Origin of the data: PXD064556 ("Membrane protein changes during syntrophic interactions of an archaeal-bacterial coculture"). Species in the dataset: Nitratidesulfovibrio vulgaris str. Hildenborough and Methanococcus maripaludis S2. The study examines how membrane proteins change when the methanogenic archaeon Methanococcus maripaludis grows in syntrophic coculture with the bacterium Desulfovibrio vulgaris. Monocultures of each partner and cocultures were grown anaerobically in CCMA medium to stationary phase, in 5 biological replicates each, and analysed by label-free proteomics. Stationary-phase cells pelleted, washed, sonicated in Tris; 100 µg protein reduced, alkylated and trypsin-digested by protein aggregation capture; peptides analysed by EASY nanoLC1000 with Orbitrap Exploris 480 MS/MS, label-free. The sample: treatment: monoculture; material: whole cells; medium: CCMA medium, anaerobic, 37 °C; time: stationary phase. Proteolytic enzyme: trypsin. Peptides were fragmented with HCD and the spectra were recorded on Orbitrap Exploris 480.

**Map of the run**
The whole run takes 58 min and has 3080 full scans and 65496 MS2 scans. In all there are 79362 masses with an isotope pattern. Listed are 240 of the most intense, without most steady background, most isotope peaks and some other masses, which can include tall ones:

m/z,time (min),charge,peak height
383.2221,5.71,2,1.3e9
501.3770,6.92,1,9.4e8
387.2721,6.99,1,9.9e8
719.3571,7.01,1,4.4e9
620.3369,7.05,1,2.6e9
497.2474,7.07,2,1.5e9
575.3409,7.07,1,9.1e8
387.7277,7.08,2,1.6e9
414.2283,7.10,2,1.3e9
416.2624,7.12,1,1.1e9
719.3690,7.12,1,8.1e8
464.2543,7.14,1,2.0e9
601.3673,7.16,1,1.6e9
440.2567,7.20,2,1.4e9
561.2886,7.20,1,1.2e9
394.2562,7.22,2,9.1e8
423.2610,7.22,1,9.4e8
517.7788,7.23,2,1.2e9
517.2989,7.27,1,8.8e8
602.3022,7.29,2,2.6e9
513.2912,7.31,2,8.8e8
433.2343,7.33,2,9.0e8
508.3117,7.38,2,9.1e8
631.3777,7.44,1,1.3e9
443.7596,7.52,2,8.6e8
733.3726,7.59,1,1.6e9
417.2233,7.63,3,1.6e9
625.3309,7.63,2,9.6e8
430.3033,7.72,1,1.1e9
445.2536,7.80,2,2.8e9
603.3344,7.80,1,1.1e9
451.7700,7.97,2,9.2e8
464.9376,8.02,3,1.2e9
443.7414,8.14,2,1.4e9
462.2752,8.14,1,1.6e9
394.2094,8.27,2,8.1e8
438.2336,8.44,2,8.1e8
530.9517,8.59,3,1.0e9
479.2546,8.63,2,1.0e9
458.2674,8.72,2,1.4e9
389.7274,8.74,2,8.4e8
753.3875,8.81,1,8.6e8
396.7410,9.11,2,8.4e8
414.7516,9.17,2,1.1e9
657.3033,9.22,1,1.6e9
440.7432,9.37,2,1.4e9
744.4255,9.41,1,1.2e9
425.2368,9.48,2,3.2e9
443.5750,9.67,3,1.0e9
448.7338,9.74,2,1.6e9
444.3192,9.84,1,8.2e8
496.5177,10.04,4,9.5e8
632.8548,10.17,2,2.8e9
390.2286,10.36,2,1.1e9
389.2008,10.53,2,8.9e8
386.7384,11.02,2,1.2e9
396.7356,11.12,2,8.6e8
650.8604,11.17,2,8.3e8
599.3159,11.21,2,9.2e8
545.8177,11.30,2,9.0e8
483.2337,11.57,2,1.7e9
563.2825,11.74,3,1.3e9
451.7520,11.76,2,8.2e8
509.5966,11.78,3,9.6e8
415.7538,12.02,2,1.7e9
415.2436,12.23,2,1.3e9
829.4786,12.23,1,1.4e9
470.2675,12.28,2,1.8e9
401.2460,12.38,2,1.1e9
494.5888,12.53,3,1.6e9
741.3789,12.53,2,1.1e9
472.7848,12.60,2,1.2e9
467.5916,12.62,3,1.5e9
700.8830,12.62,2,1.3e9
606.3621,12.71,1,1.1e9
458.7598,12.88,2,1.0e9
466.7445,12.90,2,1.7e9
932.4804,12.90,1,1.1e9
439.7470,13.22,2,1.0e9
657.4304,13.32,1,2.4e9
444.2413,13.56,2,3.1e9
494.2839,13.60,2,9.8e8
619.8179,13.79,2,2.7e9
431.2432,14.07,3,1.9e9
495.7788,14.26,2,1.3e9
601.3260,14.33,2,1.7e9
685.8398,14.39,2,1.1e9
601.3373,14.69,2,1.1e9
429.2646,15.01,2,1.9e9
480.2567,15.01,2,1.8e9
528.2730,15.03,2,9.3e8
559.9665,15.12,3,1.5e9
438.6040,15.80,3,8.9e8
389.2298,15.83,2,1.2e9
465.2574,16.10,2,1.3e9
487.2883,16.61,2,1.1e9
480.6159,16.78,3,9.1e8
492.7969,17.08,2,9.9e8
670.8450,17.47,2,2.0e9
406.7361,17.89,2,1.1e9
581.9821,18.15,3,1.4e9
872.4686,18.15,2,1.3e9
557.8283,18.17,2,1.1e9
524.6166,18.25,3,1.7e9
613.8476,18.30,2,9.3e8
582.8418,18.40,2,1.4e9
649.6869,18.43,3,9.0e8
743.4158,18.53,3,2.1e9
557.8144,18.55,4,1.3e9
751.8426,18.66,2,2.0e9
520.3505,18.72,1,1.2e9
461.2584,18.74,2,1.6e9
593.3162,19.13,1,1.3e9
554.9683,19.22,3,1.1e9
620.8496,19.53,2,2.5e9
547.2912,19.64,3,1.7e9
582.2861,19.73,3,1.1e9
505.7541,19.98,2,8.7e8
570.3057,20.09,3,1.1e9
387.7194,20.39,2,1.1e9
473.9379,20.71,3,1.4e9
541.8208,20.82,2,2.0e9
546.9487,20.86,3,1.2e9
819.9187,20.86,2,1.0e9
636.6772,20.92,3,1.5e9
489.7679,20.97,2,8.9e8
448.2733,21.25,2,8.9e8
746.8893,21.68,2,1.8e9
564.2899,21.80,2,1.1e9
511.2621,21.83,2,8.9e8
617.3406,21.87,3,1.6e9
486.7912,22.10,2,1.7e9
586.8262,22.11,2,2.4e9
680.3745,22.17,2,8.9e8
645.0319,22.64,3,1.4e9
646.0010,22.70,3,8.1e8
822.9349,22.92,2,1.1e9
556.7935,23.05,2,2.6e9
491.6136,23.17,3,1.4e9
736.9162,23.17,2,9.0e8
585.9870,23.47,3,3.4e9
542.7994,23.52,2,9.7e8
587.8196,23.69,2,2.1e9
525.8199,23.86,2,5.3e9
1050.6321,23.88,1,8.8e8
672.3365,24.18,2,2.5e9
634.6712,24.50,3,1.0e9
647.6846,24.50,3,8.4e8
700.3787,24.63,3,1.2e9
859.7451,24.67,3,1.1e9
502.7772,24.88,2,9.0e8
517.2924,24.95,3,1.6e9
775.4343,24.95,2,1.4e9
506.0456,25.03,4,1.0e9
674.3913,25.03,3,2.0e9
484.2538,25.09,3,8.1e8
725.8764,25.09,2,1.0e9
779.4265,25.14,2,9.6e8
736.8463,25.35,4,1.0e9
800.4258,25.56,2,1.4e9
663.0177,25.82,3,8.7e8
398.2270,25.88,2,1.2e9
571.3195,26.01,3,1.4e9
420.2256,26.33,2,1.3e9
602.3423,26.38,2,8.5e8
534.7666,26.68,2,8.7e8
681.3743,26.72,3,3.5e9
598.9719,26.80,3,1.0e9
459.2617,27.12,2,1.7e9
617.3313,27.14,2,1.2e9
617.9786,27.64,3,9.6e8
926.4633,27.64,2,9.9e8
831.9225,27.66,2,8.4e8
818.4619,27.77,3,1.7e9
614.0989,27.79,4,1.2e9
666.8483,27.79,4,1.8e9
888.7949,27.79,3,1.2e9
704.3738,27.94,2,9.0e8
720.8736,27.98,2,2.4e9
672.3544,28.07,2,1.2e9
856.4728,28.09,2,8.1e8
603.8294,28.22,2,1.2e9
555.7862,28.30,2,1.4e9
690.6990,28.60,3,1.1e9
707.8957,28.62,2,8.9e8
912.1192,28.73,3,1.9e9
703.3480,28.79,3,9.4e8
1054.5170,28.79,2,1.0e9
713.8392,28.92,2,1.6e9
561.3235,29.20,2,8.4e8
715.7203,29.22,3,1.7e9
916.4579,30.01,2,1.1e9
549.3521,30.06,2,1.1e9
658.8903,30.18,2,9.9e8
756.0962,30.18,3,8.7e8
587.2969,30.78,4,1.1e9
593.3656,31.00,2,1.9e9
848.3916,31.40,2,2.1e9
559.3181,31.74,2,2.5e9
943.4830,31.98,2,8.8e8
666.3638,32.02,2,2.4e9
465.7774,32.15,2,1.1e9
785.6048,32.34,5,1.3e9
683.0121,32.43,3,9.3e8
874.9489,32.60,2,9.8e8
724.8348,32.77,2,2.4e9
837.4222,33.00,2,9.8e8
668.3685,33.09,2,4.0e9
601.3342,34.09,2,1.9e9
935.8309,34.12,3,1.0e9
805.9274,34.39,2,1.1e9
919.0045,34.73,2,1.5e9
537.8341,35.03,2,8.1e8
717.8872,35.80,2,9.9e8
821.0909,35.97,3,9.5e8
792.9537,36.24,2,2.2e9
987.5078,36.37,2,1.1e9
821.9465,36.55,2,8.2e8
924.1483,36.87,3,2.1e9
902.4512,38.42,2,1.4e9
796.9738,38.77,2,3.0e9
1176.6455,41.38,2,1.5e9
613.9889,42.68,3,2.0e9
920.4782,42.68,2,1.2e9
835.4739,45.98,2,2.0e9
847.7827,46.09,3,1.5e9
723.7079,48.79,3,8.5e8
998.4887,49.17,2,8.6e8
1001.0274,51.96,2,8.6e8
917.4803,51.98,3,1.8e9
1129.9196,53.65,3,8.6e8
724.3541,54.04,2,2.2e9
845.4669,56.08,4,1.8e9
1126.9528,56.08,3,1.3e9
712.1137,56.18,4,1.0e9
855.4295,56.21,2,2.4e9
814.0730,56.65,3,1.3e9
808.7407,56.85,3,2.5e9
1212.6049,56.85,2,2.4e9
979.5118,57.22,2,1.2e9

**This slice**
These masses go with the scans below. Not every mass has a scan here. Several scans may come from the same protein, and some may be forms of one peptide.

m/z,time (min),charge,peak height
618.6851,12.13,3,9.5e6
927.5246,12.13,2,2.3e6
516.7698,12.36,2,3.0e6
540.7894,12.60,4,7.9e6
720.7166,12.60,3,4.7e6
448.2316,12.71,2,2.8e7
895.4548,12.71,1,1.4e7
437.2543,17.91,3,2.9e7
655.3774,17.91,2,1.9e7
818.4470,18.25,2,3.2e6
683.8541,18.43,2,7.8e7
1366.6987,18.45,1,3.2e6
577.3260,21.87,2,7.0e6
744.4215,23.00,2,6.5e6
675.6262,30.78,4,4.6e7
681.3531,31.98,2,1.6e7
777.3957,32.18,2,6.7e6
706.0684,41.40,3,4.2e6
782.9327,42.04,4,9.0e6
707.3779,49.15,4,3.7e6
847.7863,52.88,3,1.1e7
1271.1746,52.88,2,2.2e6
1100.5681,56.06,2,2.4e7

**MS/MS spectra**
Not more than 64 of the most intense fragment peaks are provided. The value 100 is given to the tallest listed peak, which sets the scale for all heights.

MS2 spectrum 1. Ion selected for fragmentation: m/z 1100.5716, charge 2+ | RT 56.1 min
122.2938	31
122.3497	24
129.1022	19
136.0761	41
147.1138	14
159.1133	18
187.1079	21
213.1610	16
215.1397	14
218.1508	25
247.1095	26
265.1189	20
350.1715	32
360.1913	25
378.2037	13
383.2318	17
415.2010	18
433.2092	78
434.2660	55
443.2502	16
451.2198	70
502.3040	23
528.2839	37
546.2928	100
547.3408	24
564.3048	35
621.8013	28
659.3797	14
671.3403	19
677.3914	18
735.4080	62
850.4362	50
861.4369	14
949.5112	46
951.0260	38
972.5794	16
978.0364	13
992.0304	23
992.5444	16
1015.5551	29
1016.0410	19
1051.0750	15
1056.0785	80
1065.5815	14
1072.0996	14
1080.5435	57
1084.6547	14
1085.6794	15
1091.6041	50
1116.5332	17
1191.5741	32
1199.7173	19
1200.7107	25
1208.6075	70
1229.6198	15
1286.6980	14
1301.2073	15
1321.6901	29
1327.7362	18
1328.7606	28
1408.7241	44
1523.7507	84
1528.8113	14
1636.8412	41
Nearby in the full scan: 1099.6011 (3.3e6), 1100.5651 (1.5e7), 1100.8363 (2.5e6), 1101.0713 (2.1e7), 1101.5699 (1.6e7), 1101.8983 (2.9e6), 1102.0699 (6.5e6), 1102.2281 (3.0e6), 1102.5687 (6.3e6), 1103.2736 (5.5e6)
Interpreted peaks:
147.11,y1
434.27,y4
547.34,y5
735.41,y7
850.44,y8
949.51,y9
1080.54,y10
1208.61,y11
1321.69,y12
1408.72,y13
1523.75,y14
1636.84,y15
187.11,b2
350.17,b3
451.22,b4
564.30,b5
677.39,b6
992.54,b9
129.10,y1-H2O
1191.57,y11-NH3
433.21,b4-H2O
546.29,b5-H2O
659.38,b6-H2O
861.44,b8-H2O
159.11,a2
215.14,internal TL
247.11,internal YT-H2O
265.12,internal YT
360.19,internal YTL-H2O
378.20,internal YTL
443.25,internal TLID
136.08,imm Y
First choice: SVYTLIDSIQMVDGMISTVK (prob. 0.99)
From: Argininosuccinate lyase (argH, O74026)

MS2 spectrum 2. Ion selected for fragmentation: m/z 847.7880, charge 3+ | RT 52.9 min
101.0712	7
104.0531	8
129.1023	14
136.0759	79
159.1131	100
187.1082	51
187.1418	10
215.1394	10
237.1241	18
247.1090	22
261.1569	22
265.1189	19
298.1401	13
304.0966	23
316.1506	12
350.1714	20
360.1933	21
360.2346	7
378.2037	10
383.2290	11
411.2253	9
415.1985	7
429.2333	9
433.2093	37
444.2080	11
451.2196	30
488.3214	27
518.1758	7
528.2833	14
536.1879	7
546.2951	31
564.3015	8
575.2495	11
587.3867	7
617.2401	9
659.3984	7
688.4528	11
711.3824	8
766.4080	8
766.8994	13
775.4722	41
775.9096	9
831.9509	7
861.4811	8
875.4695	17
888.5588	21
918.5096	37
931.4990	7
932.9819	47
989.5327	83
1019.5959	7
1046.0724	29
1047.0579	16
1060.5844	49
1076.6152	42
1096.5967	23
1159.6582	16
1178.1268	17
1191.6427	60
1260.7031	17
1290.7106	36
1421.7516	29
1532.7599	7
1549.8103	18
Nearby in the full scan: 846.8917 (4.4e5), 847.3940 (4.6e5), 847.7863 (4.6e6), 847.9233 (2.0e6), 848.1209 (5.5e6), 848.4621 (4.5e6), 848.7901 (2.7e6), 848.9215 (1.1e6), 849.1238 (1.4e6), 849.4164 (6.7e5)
Relative to scan 1, this peptide measures about 341.21 Da heavier. Shared peaks include scan 1's b2, b3, b4 and b5. Shifted by that mass: that scan's y1 to 488.32 (y4 here), y4 to 775.47 (y7 here), y5 to 888.56 (y8 here), y7 to 1076.62 (y10 here), y8 to 1191.64 (y11 here).
Interpreted peaks:
261.16,y2
488.32,y4
587.39,y5
775.47,y7
888.56,y8
1019.60,y9
1076.62,y10
1191.64,y11
1290.71,y12
1421.75,y13
711.38,y13++
1549.81,y14
831.95,y15++
875.47,y16++
932.98,y17++
989.53,y18++
1046.07,y19++
1096.60,y20++
1178.13,y21++
187.11,b2
350.17,b3
451.22,b4
564.30,b5
129.10,y1-H2O
766.41,y14-H2O++
766.90,y14-NH3++
433.21,b4-H2O
546.30,b5-H2O
159.11,a2
215.14,internal TL
237.12,internal YT-CO
247.11,internal YT-H2O
265.12,internal YT
298.14,internal IDS-H2O
316.15,internal IDS
360.19,internal YTL-H2O
378.20,internal YTL
429.23,internal LIDS
444.21,internal DSIQ
101.07,imm Q
104.05,imm M
136.08,imm Y
First choice: SVYTLIDSIQMVDGMISTVKVNK (prob. 0.99)
From: Argininosuccinate lyase (argH, O74026)
Apparently also in the isolation window: DMGMTVAAGMAIQVTAK (2+, m/z 847.92): b3 304.10, b5 536.19, y9 918.51, y11 1060.58, y12 1159.66, y13 1260.70

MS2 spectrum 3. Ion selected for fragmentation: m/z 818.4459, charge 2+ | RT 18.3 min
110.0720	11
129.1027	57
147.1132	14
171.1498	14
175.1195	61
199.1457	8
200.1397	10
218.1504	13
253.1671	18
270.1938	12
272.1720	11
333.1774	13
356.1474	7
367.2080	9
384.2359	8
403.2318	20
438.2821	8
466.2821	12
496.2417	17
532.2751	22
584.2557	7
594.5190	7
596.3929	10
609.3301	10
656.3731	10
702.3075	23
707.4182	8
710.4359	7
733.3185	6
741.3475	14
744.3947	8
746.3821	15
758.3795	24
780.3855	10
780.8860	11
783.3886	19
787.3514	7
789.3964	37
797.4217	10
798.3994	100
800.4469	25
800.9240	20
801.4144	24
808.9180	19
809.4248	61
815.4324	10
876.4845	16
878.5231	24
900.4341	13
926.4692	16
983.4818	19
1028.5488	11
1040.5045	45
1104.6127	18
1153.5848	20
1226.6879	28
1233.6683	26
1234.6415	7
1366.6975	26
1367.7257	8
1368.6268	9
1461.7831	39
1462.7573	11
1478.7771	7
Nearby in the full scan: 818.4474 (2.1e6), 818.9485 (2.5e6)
Interpreted peaks:
175.12,y1
403.23,y3
532.28,y4
758.38,y6
926.47,y8
983.48,y9
1040.50,y10
1153.58,y11
1366.70,y13
270.19,b2
384.24,b3
596.39,b5
710.44,b7
878.52,b9
1104.61,b11
1233.67,b12
1461.78,b14
741.35,y6-NH3
1234.64,y12-H2O
253.17,b2-NH3
367.21,b3-NH3
466.28,b4-NH3
356.15,internal PEE
584.26,internal PEEVE
First choice: LRNVIGGPAPEEVER (prob. 0.99)
From: Argininosuccinate lyase (argH, O74026)

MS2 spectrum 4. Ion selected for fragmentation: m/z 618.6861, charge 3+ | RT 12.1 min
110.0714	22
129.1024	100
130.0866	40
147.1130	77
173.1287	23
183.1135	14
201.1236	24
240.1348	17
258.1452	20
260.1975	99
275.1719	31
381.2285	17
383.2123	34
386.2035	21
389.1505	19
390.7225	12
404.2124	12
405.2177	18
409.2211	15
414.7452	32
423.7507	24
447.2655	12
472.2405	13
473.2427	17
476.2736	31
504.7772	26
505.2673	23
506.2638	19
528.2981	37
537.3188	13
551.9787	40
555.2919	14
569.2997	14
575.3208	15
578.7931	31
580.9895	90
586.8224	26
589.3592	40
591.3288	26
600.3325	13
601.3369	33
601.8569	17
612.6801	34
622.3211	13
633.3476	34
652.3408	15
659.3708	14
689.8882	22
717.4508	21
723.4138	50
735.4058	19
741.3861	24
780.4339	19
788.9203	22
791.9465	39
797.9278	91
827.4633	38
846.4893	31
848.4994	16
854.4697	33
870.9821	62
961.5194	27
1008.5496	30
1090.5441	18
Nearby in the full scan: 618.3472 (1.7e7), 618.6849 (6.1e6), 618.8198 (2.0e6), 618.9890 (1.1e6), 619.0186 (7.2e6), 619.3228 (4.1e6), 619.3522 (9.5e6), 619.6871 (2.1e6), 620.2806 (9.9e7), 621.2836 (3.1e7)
Interpreted peaks:
147.11,y1
260.20,y2
476.27,y4
589.36,y5
717.45,y6
846.49,y7
423.75,y7++
961.52,y8
601.86,y10++
659.37,y11++
723.41,y12++
791.95,y13++
528.30,y13+++
827.46,y14++
551.98,y14+++
870.98,y15++
580.99,y15+++
201.12,b2
409.22,b4
537.32,b5
652.34,b6
780.43,b7
390.72,b7++
447.27,b8++
1008.55,b9
504.78,b9++
569.30,b10++
633.35,b11++
689.89,b12++
797.93,b14++
854.47,b15++
129.10,y1-H2O
130.09,y1-NH3
414.75,y7-H2O++
183.11,b2-H2O
788.92,b14-H2O++
173.13,a2
381.23,a4
612.68,precursor-H2O+++
240.13,internal EK-H2O
258.15,internal EK
472.24,internal DKLD
110.07,imm H
First choice: ISAHKDKLDEKISEIK (prob. 0.99)
From: Argininosuccinate lyase (argH, O74026)

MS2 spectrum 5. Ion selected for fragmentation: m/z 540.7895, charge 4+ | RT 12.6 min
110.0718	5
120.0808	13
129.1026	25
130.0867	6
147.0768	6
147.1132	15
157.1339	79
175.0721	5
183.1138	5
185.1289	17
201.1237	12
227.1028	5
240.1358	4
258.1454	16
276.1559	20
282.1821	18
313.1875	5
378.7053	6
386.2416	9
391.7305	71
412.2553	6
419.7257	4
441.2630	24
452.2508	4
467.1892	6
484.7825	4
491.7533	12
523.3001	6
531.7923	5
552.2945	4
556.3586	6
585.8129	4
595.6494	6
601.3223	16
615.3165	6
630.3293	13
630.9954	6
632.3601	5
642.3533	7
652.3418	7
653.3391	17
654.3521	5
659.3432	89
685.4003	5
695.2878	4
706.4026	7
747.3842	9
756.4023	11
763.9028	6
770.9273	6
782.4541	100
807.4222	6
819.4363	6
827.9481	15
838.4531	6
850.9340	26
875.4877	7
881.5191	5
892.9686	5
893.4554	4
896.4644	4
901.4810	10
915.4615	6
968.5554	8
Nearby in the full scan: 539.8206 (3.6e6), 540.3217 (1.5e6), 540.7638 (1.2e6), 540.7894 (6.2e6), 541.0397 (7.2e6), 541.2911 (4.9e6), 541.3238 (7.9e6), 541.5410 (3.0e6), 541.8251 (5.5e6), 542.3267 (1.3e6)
Interpreted peaks:
147.11,y1
276.16,y2
632.36,y5
747.38,y6
875.49,y7
585.81,y10++
642.35,y11++
706.40,y12++
770.93,y13++
827.95,y14++
552.29,y14+++
901.48,y15++
601.32,y15+++
630.33,y16+++
659.34,y17+++
185.13,b2
129.10,y1-H2O
130.09,y1-NH3
258.15,y2-H2O
819.44,y14-NH3++
892.97,y15-NH3++
157.13,a2
147.08,internal SS-CO
175.07,internal SS
110.07,imm H
120.08,imm F
First choice: AISSFNEKISAHKDKLDEK (prob. 0.99)
From: Argininosuccinate lyase (argH, O74026)
Apparently also in the isolation window: ISVPEGRPVK (2+, m/z 541.32): b2 201.12, y5 556.36, y6 685.40, y7 782.45, y8 881.52, y9 968.56

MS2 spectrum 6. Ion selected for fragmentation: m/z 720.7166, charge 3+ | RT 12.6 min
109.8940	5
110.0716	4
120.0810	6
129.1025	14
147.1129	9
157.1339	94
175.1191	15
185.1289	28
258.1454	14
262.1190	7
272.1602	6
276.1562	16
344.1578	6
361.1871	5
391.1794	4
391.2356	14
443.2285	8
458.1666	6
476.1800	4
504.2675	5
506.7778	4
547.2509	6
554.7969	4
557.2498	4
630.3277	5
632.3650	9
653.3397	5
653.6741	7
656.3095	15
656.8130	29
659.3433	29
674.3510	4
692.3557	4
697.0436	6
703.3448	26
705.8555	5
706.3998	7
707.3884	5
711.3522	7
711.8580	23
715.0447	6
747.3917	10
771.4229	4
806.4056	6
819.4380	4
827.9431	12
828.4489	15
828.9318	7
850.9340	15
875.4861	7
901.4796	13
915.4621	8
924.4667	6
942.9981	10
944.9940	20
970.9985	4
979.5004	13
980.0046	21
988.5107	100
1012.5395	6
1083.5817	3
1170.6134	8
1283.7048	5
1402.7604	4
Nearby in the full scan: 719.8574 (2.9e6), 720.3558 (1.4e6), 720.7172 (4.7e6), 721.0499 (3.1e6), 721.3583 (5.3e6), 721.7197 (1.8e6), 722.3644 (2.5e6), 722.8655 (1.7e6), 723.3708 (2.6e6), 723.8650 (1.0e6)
The same neutral mass as scan 5, at another charge and at about the same time. Shared peaks include that scan's y5, y6, y7, y12++, y14++, y15++, y16+++ and y17+++.
Interpreted peaks:
147.11,y1
276.16,y2
391.18,y3
504.27,y4
632.37,y5
747.39,y6
875.49,y7
1012.54,y8
506.78,y8++
1083.58,y9
1170.61,y10
1283.70,y11
706.40,y12++
827.94,y14++
901.48,y15++
944.99,y16++
630.33,y16+++
988.51,y17++
659.34,y17+++
185.13,b2
272.16,b3
828.93,b15++
943.00,b17++
129.10,y1-H2O
258.15,y2-H2O
819.44,y14-NH3++
979.50,y17-H2O++
980.00,y17-NH3++
157.13,a2
715.04,precursor-NH3+++
262.12,internal FN
110.07,imm H
120.08,imm F
828.45,y14++ iso1
First choice: AISSFNEKISAHKDKLDEK (prob. 0.99)
From: Argininosuccinate lyase (argH, O74026)

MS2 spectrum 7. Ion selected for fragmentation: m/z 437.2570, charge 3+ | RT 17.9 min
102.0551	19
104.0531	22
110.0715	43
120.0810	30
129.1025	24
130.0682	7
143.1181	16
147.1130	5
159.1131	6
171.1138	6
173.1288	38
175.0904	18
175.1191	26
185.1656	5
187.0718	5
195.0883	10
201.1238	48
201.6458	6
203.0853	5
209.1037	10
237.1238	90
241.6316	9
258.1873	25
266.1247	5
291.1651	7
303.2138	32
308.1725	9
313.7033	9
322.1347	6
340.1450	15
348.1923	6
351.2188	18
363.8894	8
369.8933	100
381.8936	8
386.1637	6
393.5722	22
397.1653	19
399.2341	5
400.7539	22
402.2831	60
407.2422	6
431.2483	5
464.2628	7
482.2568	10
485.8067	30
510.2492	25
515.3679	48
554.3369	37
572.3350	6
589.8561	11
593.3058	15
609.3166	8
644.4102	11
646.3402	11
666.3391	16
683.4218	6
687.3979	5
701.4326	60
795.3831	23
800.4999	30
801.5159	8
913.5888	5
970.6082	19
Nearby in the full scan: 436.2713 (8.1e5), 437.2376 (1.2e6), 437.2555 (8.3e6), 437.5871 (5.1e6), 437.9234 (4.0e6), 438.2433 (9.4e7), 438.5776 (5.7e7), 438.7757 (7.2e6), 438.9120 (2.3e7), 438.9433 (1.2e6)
Interpreted peaks:
175.12,y1
303.21,y2
402.28,y3
201.65,y3++
515.37,y4
258.19,y4++
644.41,y5
701.43,y6
351.22,y6++
800.50,y7
400.75,y7++
913.59,y8
970.61,y9
485.81,y9++
554.34,y10++
369.89,y10+++
589.86,y11++
393.57,y11+++
203.09,b2
340.15,b3
397.17,b4
510.25,b5
609.32,b6
666.34,b7
795.38,b8
313.70,y5-H2O++
683.42,y6-H2O
322.13,b3-H2O
175.09,a2
482.26,a5
431.25,precursor-H2O+++
143.12,internal GI-CO
171.11,internal GI
187.07,internal GE
195.09,internal HG
209.10,internal AH
266.12,internal AHG
308.17,internal HGI
407.24,internal HGIV
102.06,imm E
104.05,imm M
110.07,imm H
First choice: MAHGIVGELVKR (prob. 0.90)
From: Argininosuccinate lyase (argH, O74026)

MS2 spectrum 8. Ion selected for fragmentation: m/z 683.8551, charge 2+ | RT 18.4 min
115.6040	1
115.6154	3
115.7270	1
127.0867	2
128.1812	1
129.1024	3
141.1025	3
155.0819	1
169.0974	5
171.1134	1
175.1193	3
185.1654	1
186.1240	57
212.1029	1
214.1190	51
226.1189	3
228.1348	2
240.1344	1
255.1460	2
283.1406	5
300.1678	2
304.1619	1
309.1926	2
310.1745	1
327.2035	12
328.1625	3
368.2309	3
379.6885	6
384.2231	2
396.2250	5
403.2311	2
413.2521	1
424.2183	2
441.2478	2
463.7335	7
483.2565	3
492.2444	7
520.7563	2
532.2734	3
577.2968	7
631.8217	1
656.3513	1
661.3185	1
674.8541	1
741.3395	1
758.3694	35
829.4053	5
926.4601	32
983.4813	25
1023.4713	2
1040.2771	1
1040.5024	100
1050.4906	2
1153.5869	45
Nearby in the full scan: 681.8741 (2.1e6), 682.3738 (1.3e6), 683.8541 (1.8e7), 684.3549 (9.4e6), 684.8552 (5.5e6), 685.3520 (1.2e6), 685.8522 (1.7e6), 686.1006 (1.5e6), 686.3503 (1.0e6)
Relative to scan 3, the neutral mass is about 269.18 Da lighter. Recurring here: scan 3's y1, y3, y4, y6, y8, y9, y10 and y11. Moved by the same mass: scan 3's b5 to 327.20 (b3 here), b7 to 441.25 (b5 here).
Interpreted peaks:
175.12,y1
304.16,y2
403.23,y3
532.27,y4
661.32,y5
758.37,y6
379.69,y6++
829.41,y7
926.46,y8
463.73,y8++
983.48,y9
492.24,y9++
1040.50,y10
520.76,y10++
1153.59,y11
577.30,y11++
214.12,b2
327.20,b3
384.22,b4
441.25,b5
741.34,y6-NH3
1023.47,y10-NH3
309.19,b3-H2O
310.17,b3-NH3
424.22,b5-NH3
186.12,a2
413.25,a5
674.85,precursor-H2O++
127.09,internal GP-CO
141.10,internal PA-CO
155.08,internal GP
169.10,internal PA
171.11,internal IG
212.10,internal GGP
226.12,internal GPA
228.13,internal IGG
283.14,internal GGPA
First choice: NVIGGPAPEEVER (prob. 0.99)
From: Argininosuccinate lyase (argH, O74026)

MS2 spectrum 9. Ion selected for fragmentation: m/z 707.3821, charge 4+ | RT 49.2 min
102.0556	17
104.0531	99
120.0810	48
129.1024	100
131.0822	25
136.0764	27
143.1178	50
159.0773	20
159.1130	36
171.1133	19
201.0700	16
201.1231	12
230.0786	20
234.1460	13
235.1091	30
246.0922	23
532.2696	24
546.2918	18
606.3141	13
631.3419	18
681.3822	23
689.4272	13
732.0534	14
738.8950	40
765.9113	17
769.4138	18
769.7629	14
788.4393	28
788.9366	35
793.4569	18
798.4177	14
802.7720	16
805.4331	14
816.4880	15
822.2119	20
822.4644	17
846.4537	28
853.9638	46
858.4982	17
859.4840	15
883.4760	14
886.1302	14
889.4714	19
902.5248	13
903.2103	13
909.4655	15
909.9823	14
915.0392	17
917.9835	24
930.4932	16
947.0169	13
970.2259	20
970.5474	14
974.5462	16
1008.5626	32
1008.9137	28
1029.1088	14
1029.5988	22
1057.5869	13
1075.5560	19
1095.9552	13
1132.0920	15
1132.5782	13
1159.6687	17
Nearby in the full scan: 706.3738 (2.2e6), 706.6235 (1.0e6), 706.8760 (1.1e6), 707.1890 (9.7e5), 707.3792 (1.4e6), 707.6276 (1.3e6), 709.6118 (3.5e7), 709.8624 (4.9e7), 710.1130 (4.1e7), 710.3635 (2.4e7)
Against scan 2, the neutral mass is about 285.16 Da heavier. Moved by the same mass, divided by the ion's charge: that scan's y13++ to 853.96 (y15++ here), y17++ to 1075.56 (y19++ here), y18++ to 1132.09 (y20++ here).
Interpreted peaks:
546.29,y4
681.38,y12++
738.90,y13++
788.44,y14++
853.96,y15++
917.98,y16++
1075.56,y19++
1132.09,y20++
909.47,y16-NH3++
1132.58,b21-NH3++
159.11,a2
102.06,imm E
104.05,imm M
136.08,imm Y
788.94,y14++ iso1
First choice: SVYTLIDSIQMVDGMISTVKVNKER (prob. 0.90)
From: Argininosuccinate lyase (argH, O74026)

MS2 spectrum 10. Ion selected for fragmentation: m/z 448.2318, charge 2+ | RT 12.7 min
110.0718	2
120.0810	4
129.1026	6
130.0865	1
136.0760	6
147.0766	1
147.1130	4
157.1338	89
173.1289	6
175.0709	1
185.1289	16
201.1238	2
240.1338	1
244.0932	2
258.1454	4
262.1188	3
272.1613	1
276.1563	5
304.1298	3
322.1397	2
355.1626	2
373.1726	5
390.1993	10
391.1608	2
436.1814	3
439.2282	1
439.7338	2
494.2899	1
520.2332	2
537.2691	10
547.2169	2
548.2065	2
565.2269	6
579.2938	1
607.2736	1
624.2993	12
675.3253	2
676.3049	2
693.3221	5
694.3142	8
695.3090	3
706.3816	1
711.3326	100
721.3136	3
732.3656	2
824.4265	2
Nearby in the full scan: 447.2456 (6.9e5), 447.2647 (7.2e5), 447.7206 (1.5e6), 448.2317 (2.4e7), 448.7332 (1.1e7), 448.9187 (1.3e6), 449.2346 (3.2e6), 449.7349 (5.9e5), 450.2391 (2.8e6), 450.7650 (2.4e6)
Relative to scan 6, the neutral mass is about 1264.68 Da lighter. Recurring here: that scan's b2, b3, y1 and y2.
Interpreted peaks:
147.11,y1
276.16,y2
390.20,y3
537.27,y4
624.30,y5
711.33,y6
185.13,b2
272.16,b3
129.10,y1-H2O
130.09,y1-NH3
258.15,y2-H2O
373.17,y3-NH3
607.27,y5-NH3
693.32,y6-H2O
157.13,a2
439.23,precursor-H2O++
147.08,internal SS-CO
173.13,internal IS-CO
175.07,internal SS
201.12,internal IS
244.09,internal NE
262.12,internal FN
304.13,internal SSF-H2O
322.14,internal SSF
391.16,internal FNE
436.18,internal SSFN
120.08,imm F
First choice: AISSFNEK (prob. 0.99)
From: Argininosuccinate lyase (argH, O74026)

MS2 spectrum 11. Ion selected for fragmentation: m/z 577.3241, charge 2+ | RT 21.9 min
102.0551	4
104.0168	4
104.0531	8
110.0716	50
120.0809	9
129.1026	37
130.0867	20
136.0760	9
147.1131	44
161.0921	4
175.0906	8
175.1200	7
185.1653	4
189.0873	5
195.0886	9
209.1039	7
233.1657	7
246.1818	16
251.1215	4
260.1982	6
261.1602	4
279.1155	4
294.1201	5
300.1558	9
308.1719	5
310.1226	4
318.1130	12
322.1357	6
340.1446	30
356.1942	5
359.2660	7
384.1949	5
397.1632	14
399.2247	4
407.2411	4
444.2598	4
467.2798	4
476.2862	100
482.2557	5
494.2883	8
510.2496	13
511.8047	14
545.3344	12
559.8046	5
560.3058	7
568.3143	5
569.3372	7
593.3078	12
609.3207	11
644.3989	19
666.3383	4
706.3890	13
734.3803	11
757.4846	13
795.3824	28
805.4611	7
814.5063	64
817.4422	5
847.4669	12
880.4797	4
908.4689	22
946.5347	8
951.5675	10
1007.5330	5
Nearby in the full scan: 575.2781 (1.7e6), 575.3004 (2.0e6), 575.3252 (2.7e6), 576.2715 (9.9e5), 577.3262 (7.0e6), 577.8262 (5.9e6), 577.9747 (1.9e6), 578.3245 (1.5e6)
Against scan 7, this peptide measures about 156.12 Da lighter. Recurring here: that scan's b3, b4, b5, b6, b7 and b8. Shifted by that mass, divided by the ion's charge: scan 7's y7 to 644.40 (y6 here), y8 to 757.48 (y7 here), y9 to 814.51 (y8 here), y10++ to 476.29 (y9++ here), y11++ to 511.80 (y10++ here).
Interpreted peaks:
147.11,y1
246.18,y2
359.27,y3
545.33,y5
644.40,y6
757.48,y7
814.51,y8
951.57,y9
476.29,y9++
511.80,y10++
340.14,b3
397.16,b4
510.25,b5
609.32,b6
666.34,b7
795.38,b8
908.47,b9
1007.53,b10
129.10,y1-H2O
130.09,y1-NH3
467.28,y9-H2O++
322.14,b3-H2O
175.09,a2
482.26,a5
568.31,precursor-H2O++
195.09,internal HG
209.10,internal AH
300.16,internal GEL
308.17,internal HGI
399.22,internal IVGE
407.24,internal HGIV
102.06,imm E
104.05,imm M
110.07,imm H
First choice: MAHGIVGELVK (prob. 0.99)
From: Argininosuccinate lyase (argH, O74026)

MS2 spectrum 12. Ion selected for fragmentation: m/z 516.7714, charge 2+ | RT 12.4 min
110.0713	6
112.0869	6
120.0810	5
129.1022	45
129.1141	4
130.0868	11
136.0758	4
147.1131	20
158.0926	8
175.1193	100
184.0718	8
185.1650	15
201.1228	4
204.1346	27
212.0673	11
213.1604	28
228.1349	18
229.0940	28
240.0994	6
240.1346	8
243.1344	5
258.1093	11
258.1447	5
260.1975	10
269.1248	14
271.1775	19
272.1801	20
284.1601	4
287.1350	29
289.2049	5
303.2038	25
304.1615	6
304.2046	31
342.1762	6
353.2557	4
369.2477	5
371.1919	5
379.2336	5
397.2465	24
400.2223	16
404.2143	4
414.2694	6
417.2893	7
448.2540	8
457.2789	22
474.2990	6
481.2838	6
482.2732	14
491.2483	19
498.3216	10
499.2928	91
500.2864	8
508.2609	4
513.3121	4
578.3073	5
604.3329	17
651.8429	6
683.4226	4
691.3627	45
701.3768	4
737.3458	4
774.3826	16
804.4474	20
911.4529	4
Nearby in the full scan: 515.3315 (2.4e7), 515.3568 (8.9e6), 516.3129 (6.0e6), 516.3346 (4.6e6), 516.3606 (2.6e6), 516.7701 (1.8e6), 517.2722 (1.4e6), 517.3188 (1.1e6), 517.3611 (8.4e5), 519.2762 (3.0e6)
Interpreted peaks:
147.11,y1
404.21,y3
491.25,y4
604.33,y5
691.36,y6
804.45,y7
229.09,b2
342.18,b3
129.10,y1-H2O
130.09,y1-NH3
258.14,y2-H2O
212.07,b2-NH3
508.26,precursor-NH3++
First choice: NNLSLSQEK (prob. 0.99)
From: Argininosuccinate lyase (argH, O74026)

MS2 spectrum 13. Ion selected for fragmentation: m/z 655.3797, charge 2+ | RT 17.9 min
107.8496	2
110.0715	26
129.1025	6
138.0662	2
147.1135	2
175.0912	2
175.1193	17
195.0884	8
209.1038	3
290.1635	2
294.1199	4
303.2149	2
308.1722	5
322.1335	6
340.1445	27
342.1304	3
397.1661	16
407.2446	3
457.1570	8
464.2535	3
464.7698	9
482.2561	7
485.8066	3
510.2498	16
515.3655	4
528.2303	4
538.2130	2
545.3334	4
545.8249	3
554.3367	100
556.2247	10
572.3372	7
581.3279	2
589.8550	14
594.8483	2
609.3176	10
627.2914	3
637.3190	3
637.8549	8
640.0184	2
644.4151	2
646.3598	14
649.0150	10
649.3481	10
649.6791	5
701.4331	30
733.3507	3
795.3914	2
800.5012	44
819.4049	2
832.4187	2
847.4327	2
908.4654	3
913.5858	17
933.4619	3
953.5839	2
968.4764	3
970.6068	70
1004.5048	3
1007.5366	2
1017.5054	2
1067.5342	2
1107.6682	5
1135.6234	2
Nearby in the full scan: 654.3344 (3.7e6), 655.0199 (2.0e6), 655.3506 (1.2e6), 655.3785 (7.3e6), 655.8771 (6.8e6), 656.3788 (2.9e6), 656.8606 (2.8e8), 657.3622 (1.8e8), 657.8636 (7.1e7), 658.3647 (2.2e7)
Same neutral mass as scan 7, at another charge and at about the same time. Recurring here: scan 7's y5, y6, y7, y8, y9, y9++, y10++ and y11++.
Interpreted peaks:
175.12,y1
303.21,y2
515.37,y4
644.42,y5
701.43,y6
800.50,y7
913.59,y8
970.61,y9
485.81,y9++
1107.67,y10
554.34,y10++
589.86,y11++
340.14,b3
397.17,b4
510.25,b5
609.32,b6
795.39,b8
908.47,b9
1007.54,b10
1135.62,b11
953.58,y9-NH3
545.33,y10-H2O++
545.82,y10-NH3++
322.13,b3-H2O
175.09,a2
482.26,a5
581.33,a6
195.09,internal HG
209.10,internal AH
308.17,internal HGI
110.07,imm H
First choice: MAHGIVGELVKR (prob. 0.99)
From: Argininosuccinate lyase (argH, O74026)

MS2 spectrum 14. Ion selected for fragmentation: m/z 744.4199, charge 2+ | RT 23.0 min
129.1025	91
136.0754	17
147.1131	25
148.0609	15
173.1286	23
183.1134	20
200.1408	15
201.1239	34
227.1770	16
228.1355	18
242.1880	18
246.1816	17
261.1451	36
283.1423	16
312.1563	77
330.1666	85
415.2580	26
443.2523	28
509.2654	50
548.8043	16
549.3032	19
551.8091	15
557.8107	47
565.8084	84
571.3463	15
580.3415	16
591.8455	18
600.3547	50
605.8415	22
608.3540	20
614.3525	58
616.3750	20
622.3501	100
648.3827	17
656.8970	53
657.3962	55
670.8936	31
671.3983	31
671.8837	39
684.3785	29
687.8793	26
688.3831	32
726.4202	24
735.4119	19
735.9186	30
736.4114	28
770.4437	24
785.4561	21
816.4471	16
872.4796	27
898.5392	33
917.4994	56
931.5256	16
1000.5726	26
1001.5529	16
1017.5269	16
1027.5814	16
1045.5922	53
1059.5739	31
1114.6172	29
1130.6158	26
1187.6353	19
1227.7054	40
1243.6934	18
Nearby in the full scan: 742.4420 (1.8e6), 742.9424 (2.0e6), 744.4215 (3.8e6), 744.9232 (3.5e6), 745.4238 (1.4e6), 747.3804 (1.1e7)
Interpreted peaks:
148.06,y1
261.15,y2
616.38,y5
816.45,y7
917.50,y8
1045.59,y9
687.88,y12++
201.12,b2
330.17,b3
443.25,b4
571.35,b5
872.48,b8
1000.57,b9
1114.62,b10
557.81,b10++
1227.71,b11
614.35,b11++
670.89,b12++
1027.58,y9-H2O
183.11,b2-H2O
312.16,b3-H2O
548.80,b10-H2O++
549.30,b10-NH3++
605.84,b11-NH3++
173.13,a2
415.26,a4
735.41,precursor-H2O++
200.14,internal NL-CO
227.18,internal LL
228.14,internal NL
242.19,internal IK
671.40,b12++ iso1
688.38,y12++ iso1
735.92,precursor-H2O++ iso1
First choice: ISEIKTAEKNLLE (prob. 0.99)
From: Argininosuccinate lyase (argH, O74026)

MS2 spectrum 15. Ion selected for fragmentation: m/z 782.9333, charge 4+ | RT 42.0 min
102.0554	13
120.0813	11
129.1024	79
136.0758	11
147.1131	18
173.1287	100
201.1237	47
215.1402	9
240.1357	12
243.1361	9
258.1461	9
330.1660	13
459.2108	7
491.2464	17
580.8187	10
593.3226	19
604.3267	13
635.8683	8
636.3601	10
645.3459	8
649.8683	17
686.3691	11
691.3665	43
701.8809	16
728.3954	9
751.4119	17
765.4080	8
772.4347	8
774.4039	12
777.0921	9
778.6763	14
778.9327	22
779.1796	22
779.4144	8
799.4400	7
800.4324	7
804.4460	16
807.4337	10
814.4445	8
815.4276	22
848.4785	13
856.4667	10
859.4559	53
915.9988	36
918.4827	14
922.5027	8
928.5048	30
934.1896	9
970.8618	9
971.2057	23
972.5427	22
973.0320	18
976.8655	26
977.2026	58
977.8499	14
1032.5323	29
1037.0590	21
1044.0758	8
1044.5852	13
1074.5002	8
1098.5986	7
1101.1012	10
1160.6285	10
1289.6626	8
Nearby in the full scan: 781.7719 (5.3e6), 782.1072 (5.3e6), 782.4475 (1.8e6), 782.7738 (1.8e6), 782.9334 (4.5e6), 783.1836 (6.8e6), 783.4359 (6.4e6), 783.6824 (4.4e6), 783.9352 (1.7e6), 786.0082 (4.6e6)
Relative to scan 12, this peptide measures about 2096.18 Da heavier. Recurring here: scan 12's y1, y4, y5, y6 and y7.
Interpreted peaks:
147.11,y1
491.25,y4
604.33,y5
691.37,y6
804.45,y7
918.48,y8
1032.53,y9
1160.63,y10
580.82,y10++
1289.66,y11
645.35,y11++
701.88,y12++
751.41,y13++
859.46,y15++
916.00,y16++
972.54,y17++
1037.06,y18++
1101.10,y19++
976.87,y25+++
201.12,b2
330.17,b3
459.21,b4
686.37,b6
815.43,b7
928.50,b8
593.32,b10++
649.87,b11++
814.44,b14++
129.10,y1-H2O
258.15,y2-H2O
807.43,y14-NH3++
173.13,a2
778.68,precursor-NH3++++
215.14,internal IE-CO
243.14,internal IE
102.06,imm E
778.93,precursor-NH3++++ iso1
779.18,precursor-NH3++++ iso2
977.20,y25+++ iso1
First choice: SIEEKVEIKEIISEVLEKNNLSLSQEK (prob. 0.99)
From: Argininosuccinate lyase (argH, O74026)

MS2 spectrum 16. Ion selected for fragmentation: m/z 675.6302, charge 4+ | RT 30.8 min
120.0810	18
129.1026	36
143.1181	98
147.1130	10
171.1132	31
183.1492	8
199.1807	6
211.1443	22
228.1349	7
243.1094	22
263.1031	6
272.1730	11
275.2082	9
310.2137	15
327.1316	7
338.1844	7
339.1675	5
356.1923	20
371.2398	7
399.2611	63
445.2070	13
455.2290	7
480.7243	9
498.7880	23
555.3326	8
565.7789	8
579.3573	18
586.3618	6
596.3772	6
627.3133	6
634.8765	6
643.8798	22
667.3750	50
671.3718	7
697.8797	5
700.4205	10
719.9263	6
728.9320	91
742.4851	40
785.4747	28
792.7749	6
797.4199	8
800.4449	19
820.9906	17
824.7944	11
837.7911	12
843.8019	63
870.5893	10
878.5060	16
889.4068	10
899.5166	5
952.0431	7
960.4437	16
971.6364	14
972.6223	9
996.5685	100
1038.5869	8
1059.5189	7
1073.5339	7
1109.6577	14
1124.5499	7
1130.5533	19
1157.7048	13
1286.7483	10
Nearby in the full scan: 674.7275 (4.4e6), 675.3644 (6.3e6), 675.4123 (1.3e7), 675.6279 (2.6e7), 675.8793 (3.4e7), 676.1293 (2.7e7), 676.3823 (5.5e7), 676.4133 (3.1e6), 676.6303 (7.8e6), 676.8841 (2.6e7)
Interpreted peaks: none
First choice: unidentified
Several fragments fit a peptide of similar m/z: QNLPVANMIVPR (2+, m/z 676.38): b2 243.11, y2 272.17, b3 356.19, y3 371.24, y7 800.44, y8 899.52, y9 996.57

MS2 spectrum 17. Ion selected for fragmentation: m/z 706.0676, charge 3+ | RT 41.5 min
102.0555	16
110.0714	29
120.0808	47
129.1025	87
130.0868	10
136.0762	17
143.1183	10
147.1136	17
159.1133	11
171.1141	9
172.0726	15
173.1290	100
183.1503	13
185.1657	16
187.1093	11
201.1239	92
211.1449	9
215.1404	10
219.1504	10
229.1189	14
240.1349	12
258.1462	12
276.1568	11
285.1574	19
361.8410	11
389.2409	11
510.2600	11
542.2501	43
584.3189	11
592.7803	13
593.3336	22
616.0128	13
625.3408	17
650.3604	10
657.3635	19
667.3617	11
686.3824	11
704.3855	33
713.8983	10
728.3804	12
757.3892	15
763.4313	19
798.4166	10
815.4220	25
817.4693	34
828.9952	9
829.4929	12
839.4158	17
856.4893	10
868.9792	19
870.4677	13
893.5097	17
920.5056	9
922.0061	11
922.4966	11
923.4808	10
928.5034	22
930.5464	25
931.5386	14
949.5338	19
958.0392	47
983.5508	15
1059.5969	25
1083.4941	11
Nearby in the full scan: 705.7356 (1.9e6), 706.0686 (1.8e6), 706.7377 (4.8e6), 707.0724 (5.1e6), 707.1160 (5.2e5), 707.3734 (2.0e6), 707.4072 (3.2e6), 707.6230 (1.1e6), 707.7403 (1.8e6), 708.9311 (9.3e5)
Interpreted peaks:
147.11,y1
276.16,y2
389.24,y3
704.39,y6
817.47,y7
930.55,y8
1059.60,y9
829.00,y14++
893.51,y15++
958.04,y16++
201.12,b2
815.42,b7
928.50,b8
129.10,y1-H2O
130.09,y1-NH3
258.15,y2-H2O
949.53,y16-NH3++
584.32,b10-H2O++
173.13,a2
229.12,internal VE
102.06,imm E
829.49,y14++ iso1
First choice: SIEEKVEIKEIISEVLEK isolated at M+1 (prob. 0.99)
From: Argininosuccinate lyase (argH, O74026)

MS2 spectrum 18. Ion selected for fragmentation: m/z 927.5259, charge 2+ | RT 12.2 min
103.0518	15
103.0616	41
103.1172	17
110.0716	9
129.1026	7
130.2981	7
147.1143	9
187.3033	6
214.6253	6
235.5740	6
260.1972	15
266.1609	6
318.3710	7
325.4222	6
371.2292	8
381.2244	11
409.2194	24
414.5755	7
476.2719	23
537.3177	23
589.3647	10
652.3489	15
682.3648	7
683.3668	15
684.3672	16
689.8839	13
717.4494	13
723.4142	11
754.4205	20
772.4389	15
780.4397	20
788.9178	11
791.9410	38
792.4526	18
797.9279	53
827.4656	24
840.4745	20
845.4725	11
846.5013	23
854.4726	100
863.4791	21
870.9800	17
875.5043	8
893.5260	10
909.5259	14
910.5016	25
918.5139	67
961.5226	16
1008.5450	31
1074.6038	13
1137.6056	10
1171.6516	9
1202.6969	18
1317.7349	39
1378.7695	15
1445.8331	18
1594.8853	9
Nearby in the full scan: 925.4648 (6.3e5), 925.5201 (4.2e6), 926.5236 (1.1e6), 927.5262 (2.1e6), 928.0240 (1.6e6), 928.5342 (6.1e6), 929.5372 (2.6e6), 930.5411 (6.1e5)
Same neutral mass as scan 4, in a different charge state and at about the same time. Recurring here: scan 4's y5, y6, y7, y8, y12++, y13++, y14++ and y15++.
Interpreted peaks:
147.11,y1
260.20,y2
476.27,y4
589.36,y5
717.45,y6
846.50,y7
961.52,y8
1074.60,y9
1202.70,y10
1317.73,y11
1445.83,y12
723.41,y12++
791.94,y13++
827.47,y14++
870.98,y15++
409.22,b4
537.32,b5
652.35,b6
780.44,b7
893.53,b8
1008.55,b9
1137.61,b10
1378.77,b12
689.88,b12++
797.93,b14++
854.47,b15++
129.10,y1-H2O
371.23,y3-H2O
875.50,b8-H2O
788.92,b14-H2O++
845.47,b15-H2O++
381.22,a4
918.51,precursor-H2O++
266.16,internal HK
110.07,imm H
First choice: ISAHKDKLDEKISEIK (prob. 0.99)
From: Argininosuccinate lyase (argH, O74026)

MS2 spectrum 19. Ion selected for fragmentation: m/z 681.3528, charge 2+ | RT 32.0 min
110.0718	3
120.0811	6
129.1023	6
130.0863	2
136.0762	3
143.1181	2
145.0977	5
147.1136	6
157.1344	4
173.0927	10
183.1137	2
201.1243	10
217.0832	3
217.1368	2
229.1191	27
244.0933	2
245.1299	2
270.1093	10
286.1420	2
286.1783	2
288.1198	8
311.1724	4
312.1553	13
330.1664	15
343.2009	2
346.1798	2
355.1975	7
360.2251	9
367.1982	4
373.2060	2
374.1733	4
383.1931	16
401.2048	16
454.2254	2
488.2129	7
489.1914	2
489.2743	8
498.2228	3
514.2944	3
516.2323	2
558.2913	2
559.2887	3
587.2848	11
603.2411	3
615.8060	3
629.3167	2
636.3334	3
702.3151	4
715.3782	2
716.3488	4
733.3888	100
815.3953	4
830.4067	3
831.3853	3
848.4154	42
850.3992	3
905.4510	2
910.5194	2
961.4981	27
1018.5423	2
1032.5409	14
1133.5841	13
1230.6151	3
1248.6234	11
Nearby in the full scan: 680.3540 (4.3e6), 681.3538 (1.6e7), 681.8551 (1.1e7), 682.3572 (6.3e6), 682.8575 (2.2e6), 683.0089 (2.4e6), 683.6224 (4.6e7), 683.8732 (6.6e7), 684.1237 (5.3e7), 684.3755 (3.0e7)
Interpreted peaks:
147.11,y1
360.23,y3
489.27,y4
636.33,y5
733.39,y6
367.20,y6++
848.42,y7
961.50,y8
1032.54,y9
1133.58,y10
1248.62,y11
229.12,b2
330.17,b3
401.20,b4
514.29,b5
629.32,b6
129.10,y1-H2O
130.09,y1-NH3
343.20,y3-NH3
715.38,y6-H2O
830.41,y7-H2O
831.39,y7-NH3
558.29,y10-H2O++
1230.62,y11-H2O
615.81,y11-H2O++
312.16,b3-H2O
383.19,b4-H2O
201.12,a2
145.10,internal TA-CO
173.09,internal TA
217.08,internal DT
244.09,internal EN
245.13,internal PF
270.11,internal DTA-H2O
286.18,internal TAL
288.12,internal DTA
374.17,internal PFE
488.21,internal PFEN
587.28,internal PFENV
120.08,imm F
First choice: IDTALDPFENVK (prob. 0.99)
From: Argininosuccinate lyase (argH, O74026)

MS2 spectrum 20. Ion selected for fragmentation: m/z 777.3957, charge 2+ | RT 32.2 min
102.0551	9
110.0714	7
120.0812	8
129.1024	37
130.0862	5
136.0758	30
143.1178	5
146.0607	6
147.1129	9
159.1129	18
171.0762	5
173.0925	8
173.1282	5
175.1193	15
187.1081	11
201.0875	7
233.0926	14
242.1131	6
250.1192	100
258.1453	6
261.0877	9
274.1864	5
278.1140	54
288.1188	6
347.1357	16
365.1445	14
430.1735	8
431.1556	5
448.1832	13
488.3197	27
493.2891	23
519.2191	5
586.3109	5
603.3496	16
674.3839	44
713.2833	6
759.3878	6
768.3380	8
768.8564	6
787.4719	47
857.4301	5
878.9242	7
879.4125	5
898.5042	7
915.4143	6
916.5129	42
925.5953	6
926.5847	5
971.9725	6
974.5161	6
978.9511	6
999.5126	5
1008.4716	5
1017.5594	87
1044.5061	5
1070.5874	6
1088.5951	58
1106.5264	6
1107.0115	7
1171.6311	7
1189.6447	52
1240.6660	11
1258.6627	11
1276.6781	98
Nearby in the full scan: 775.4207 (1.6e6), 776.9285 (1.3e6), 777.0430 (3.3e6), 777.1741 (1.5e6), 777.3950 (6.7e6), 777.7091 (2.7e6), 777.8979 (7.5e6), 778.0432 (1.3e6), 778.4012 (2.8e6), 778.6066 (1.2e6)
Interpreted peaks:
175.12,y1
274.19,y2
488.32,y4
603.35,y5
674.38,y6
787.47,y7
916.51,y8
1017.56,y9
1088.60,y10
1189.64,y11
1276.68,y12
278.11,b2
365.14,b3
898.50,y8-H2O
1070.59,y10-H2O
1171.63,y11-H2O
1258.66,y12-H2O
261.09,b2-NH3
347.14,b3-H2O
448.18,b4-H2O
519.22,b5-H2O
250.12,a2
173.09,internal TA
288.12,internal ADT
102.06,imm E
136.08,imm Y
First choice: NYSTATELADTLVR (prob. 0.99)
From: Argininosuccinate lyase (argH, O74026)

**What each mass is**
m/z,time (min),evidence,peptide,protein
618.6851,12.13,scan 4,ISAHKDKLDEKISEIK,argH
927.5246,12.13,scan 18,ISAHKDKLDEKISEIK,argH
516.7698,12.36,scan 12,NNLSLSQEK,argH
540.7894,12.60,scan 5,AISSFNEKISAHKDKLDEK,argH
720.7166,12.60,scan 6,AISSFNEKISAHKDKLDEK,argH
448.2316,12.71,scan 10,AISSFNEK,argH
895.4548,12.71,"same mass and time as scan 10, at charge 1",AISSFNEK,argH
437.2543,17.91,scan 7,MAHGIVGELVKR,argH
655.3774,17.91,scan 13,MAHGIVGELVKR,argH
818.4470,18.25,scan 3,LRNVIGGPAPEEVER,argH
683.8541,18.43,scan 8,NVIGGPAPEEVER,argH
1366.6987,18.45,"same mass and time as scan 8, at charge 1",NVIGGPAPEEVER,argH
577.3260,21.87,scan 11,MAHGIVGELVK,argH
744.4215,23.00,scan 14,ISEIKTAEKNLLE,argH
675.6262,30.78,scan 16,not assigned,-
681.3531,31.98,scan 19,IDTALDPFENVK,argH
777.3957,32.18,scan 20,NYSTATELADTLVR,argH
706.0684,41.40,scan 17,SIEEKVEIKEIISEVLEK isolated at M+1,argH
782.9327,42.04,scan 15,SIEEKVEIKEIISEVLEKNNLSLSQEK,argH
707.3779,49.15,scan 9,SVYTLIDSIQMVDGMISTVKVNKER,argH
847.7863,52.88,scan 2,SVYTLIDSIQMVDGMISTVKVNK,argH
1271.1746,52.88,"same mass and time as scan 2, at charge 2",SVYTLIDSIQMVDGMISTVKVNK,argH
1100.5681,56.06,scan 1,SVYTLIDSIQMVDGMISTVK,argH

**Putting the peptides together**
- Scans 1, 2, 3, 4, 5, 6, 7, 8, 9, 10, 11, 12, 13, 14, 15, 17, 18, 19 and 20: 16 peptides of Argininosuccinate lyase (argH, O74026). These scans cover residues 331-355, 363-376 and 384-481 of its 481 residues.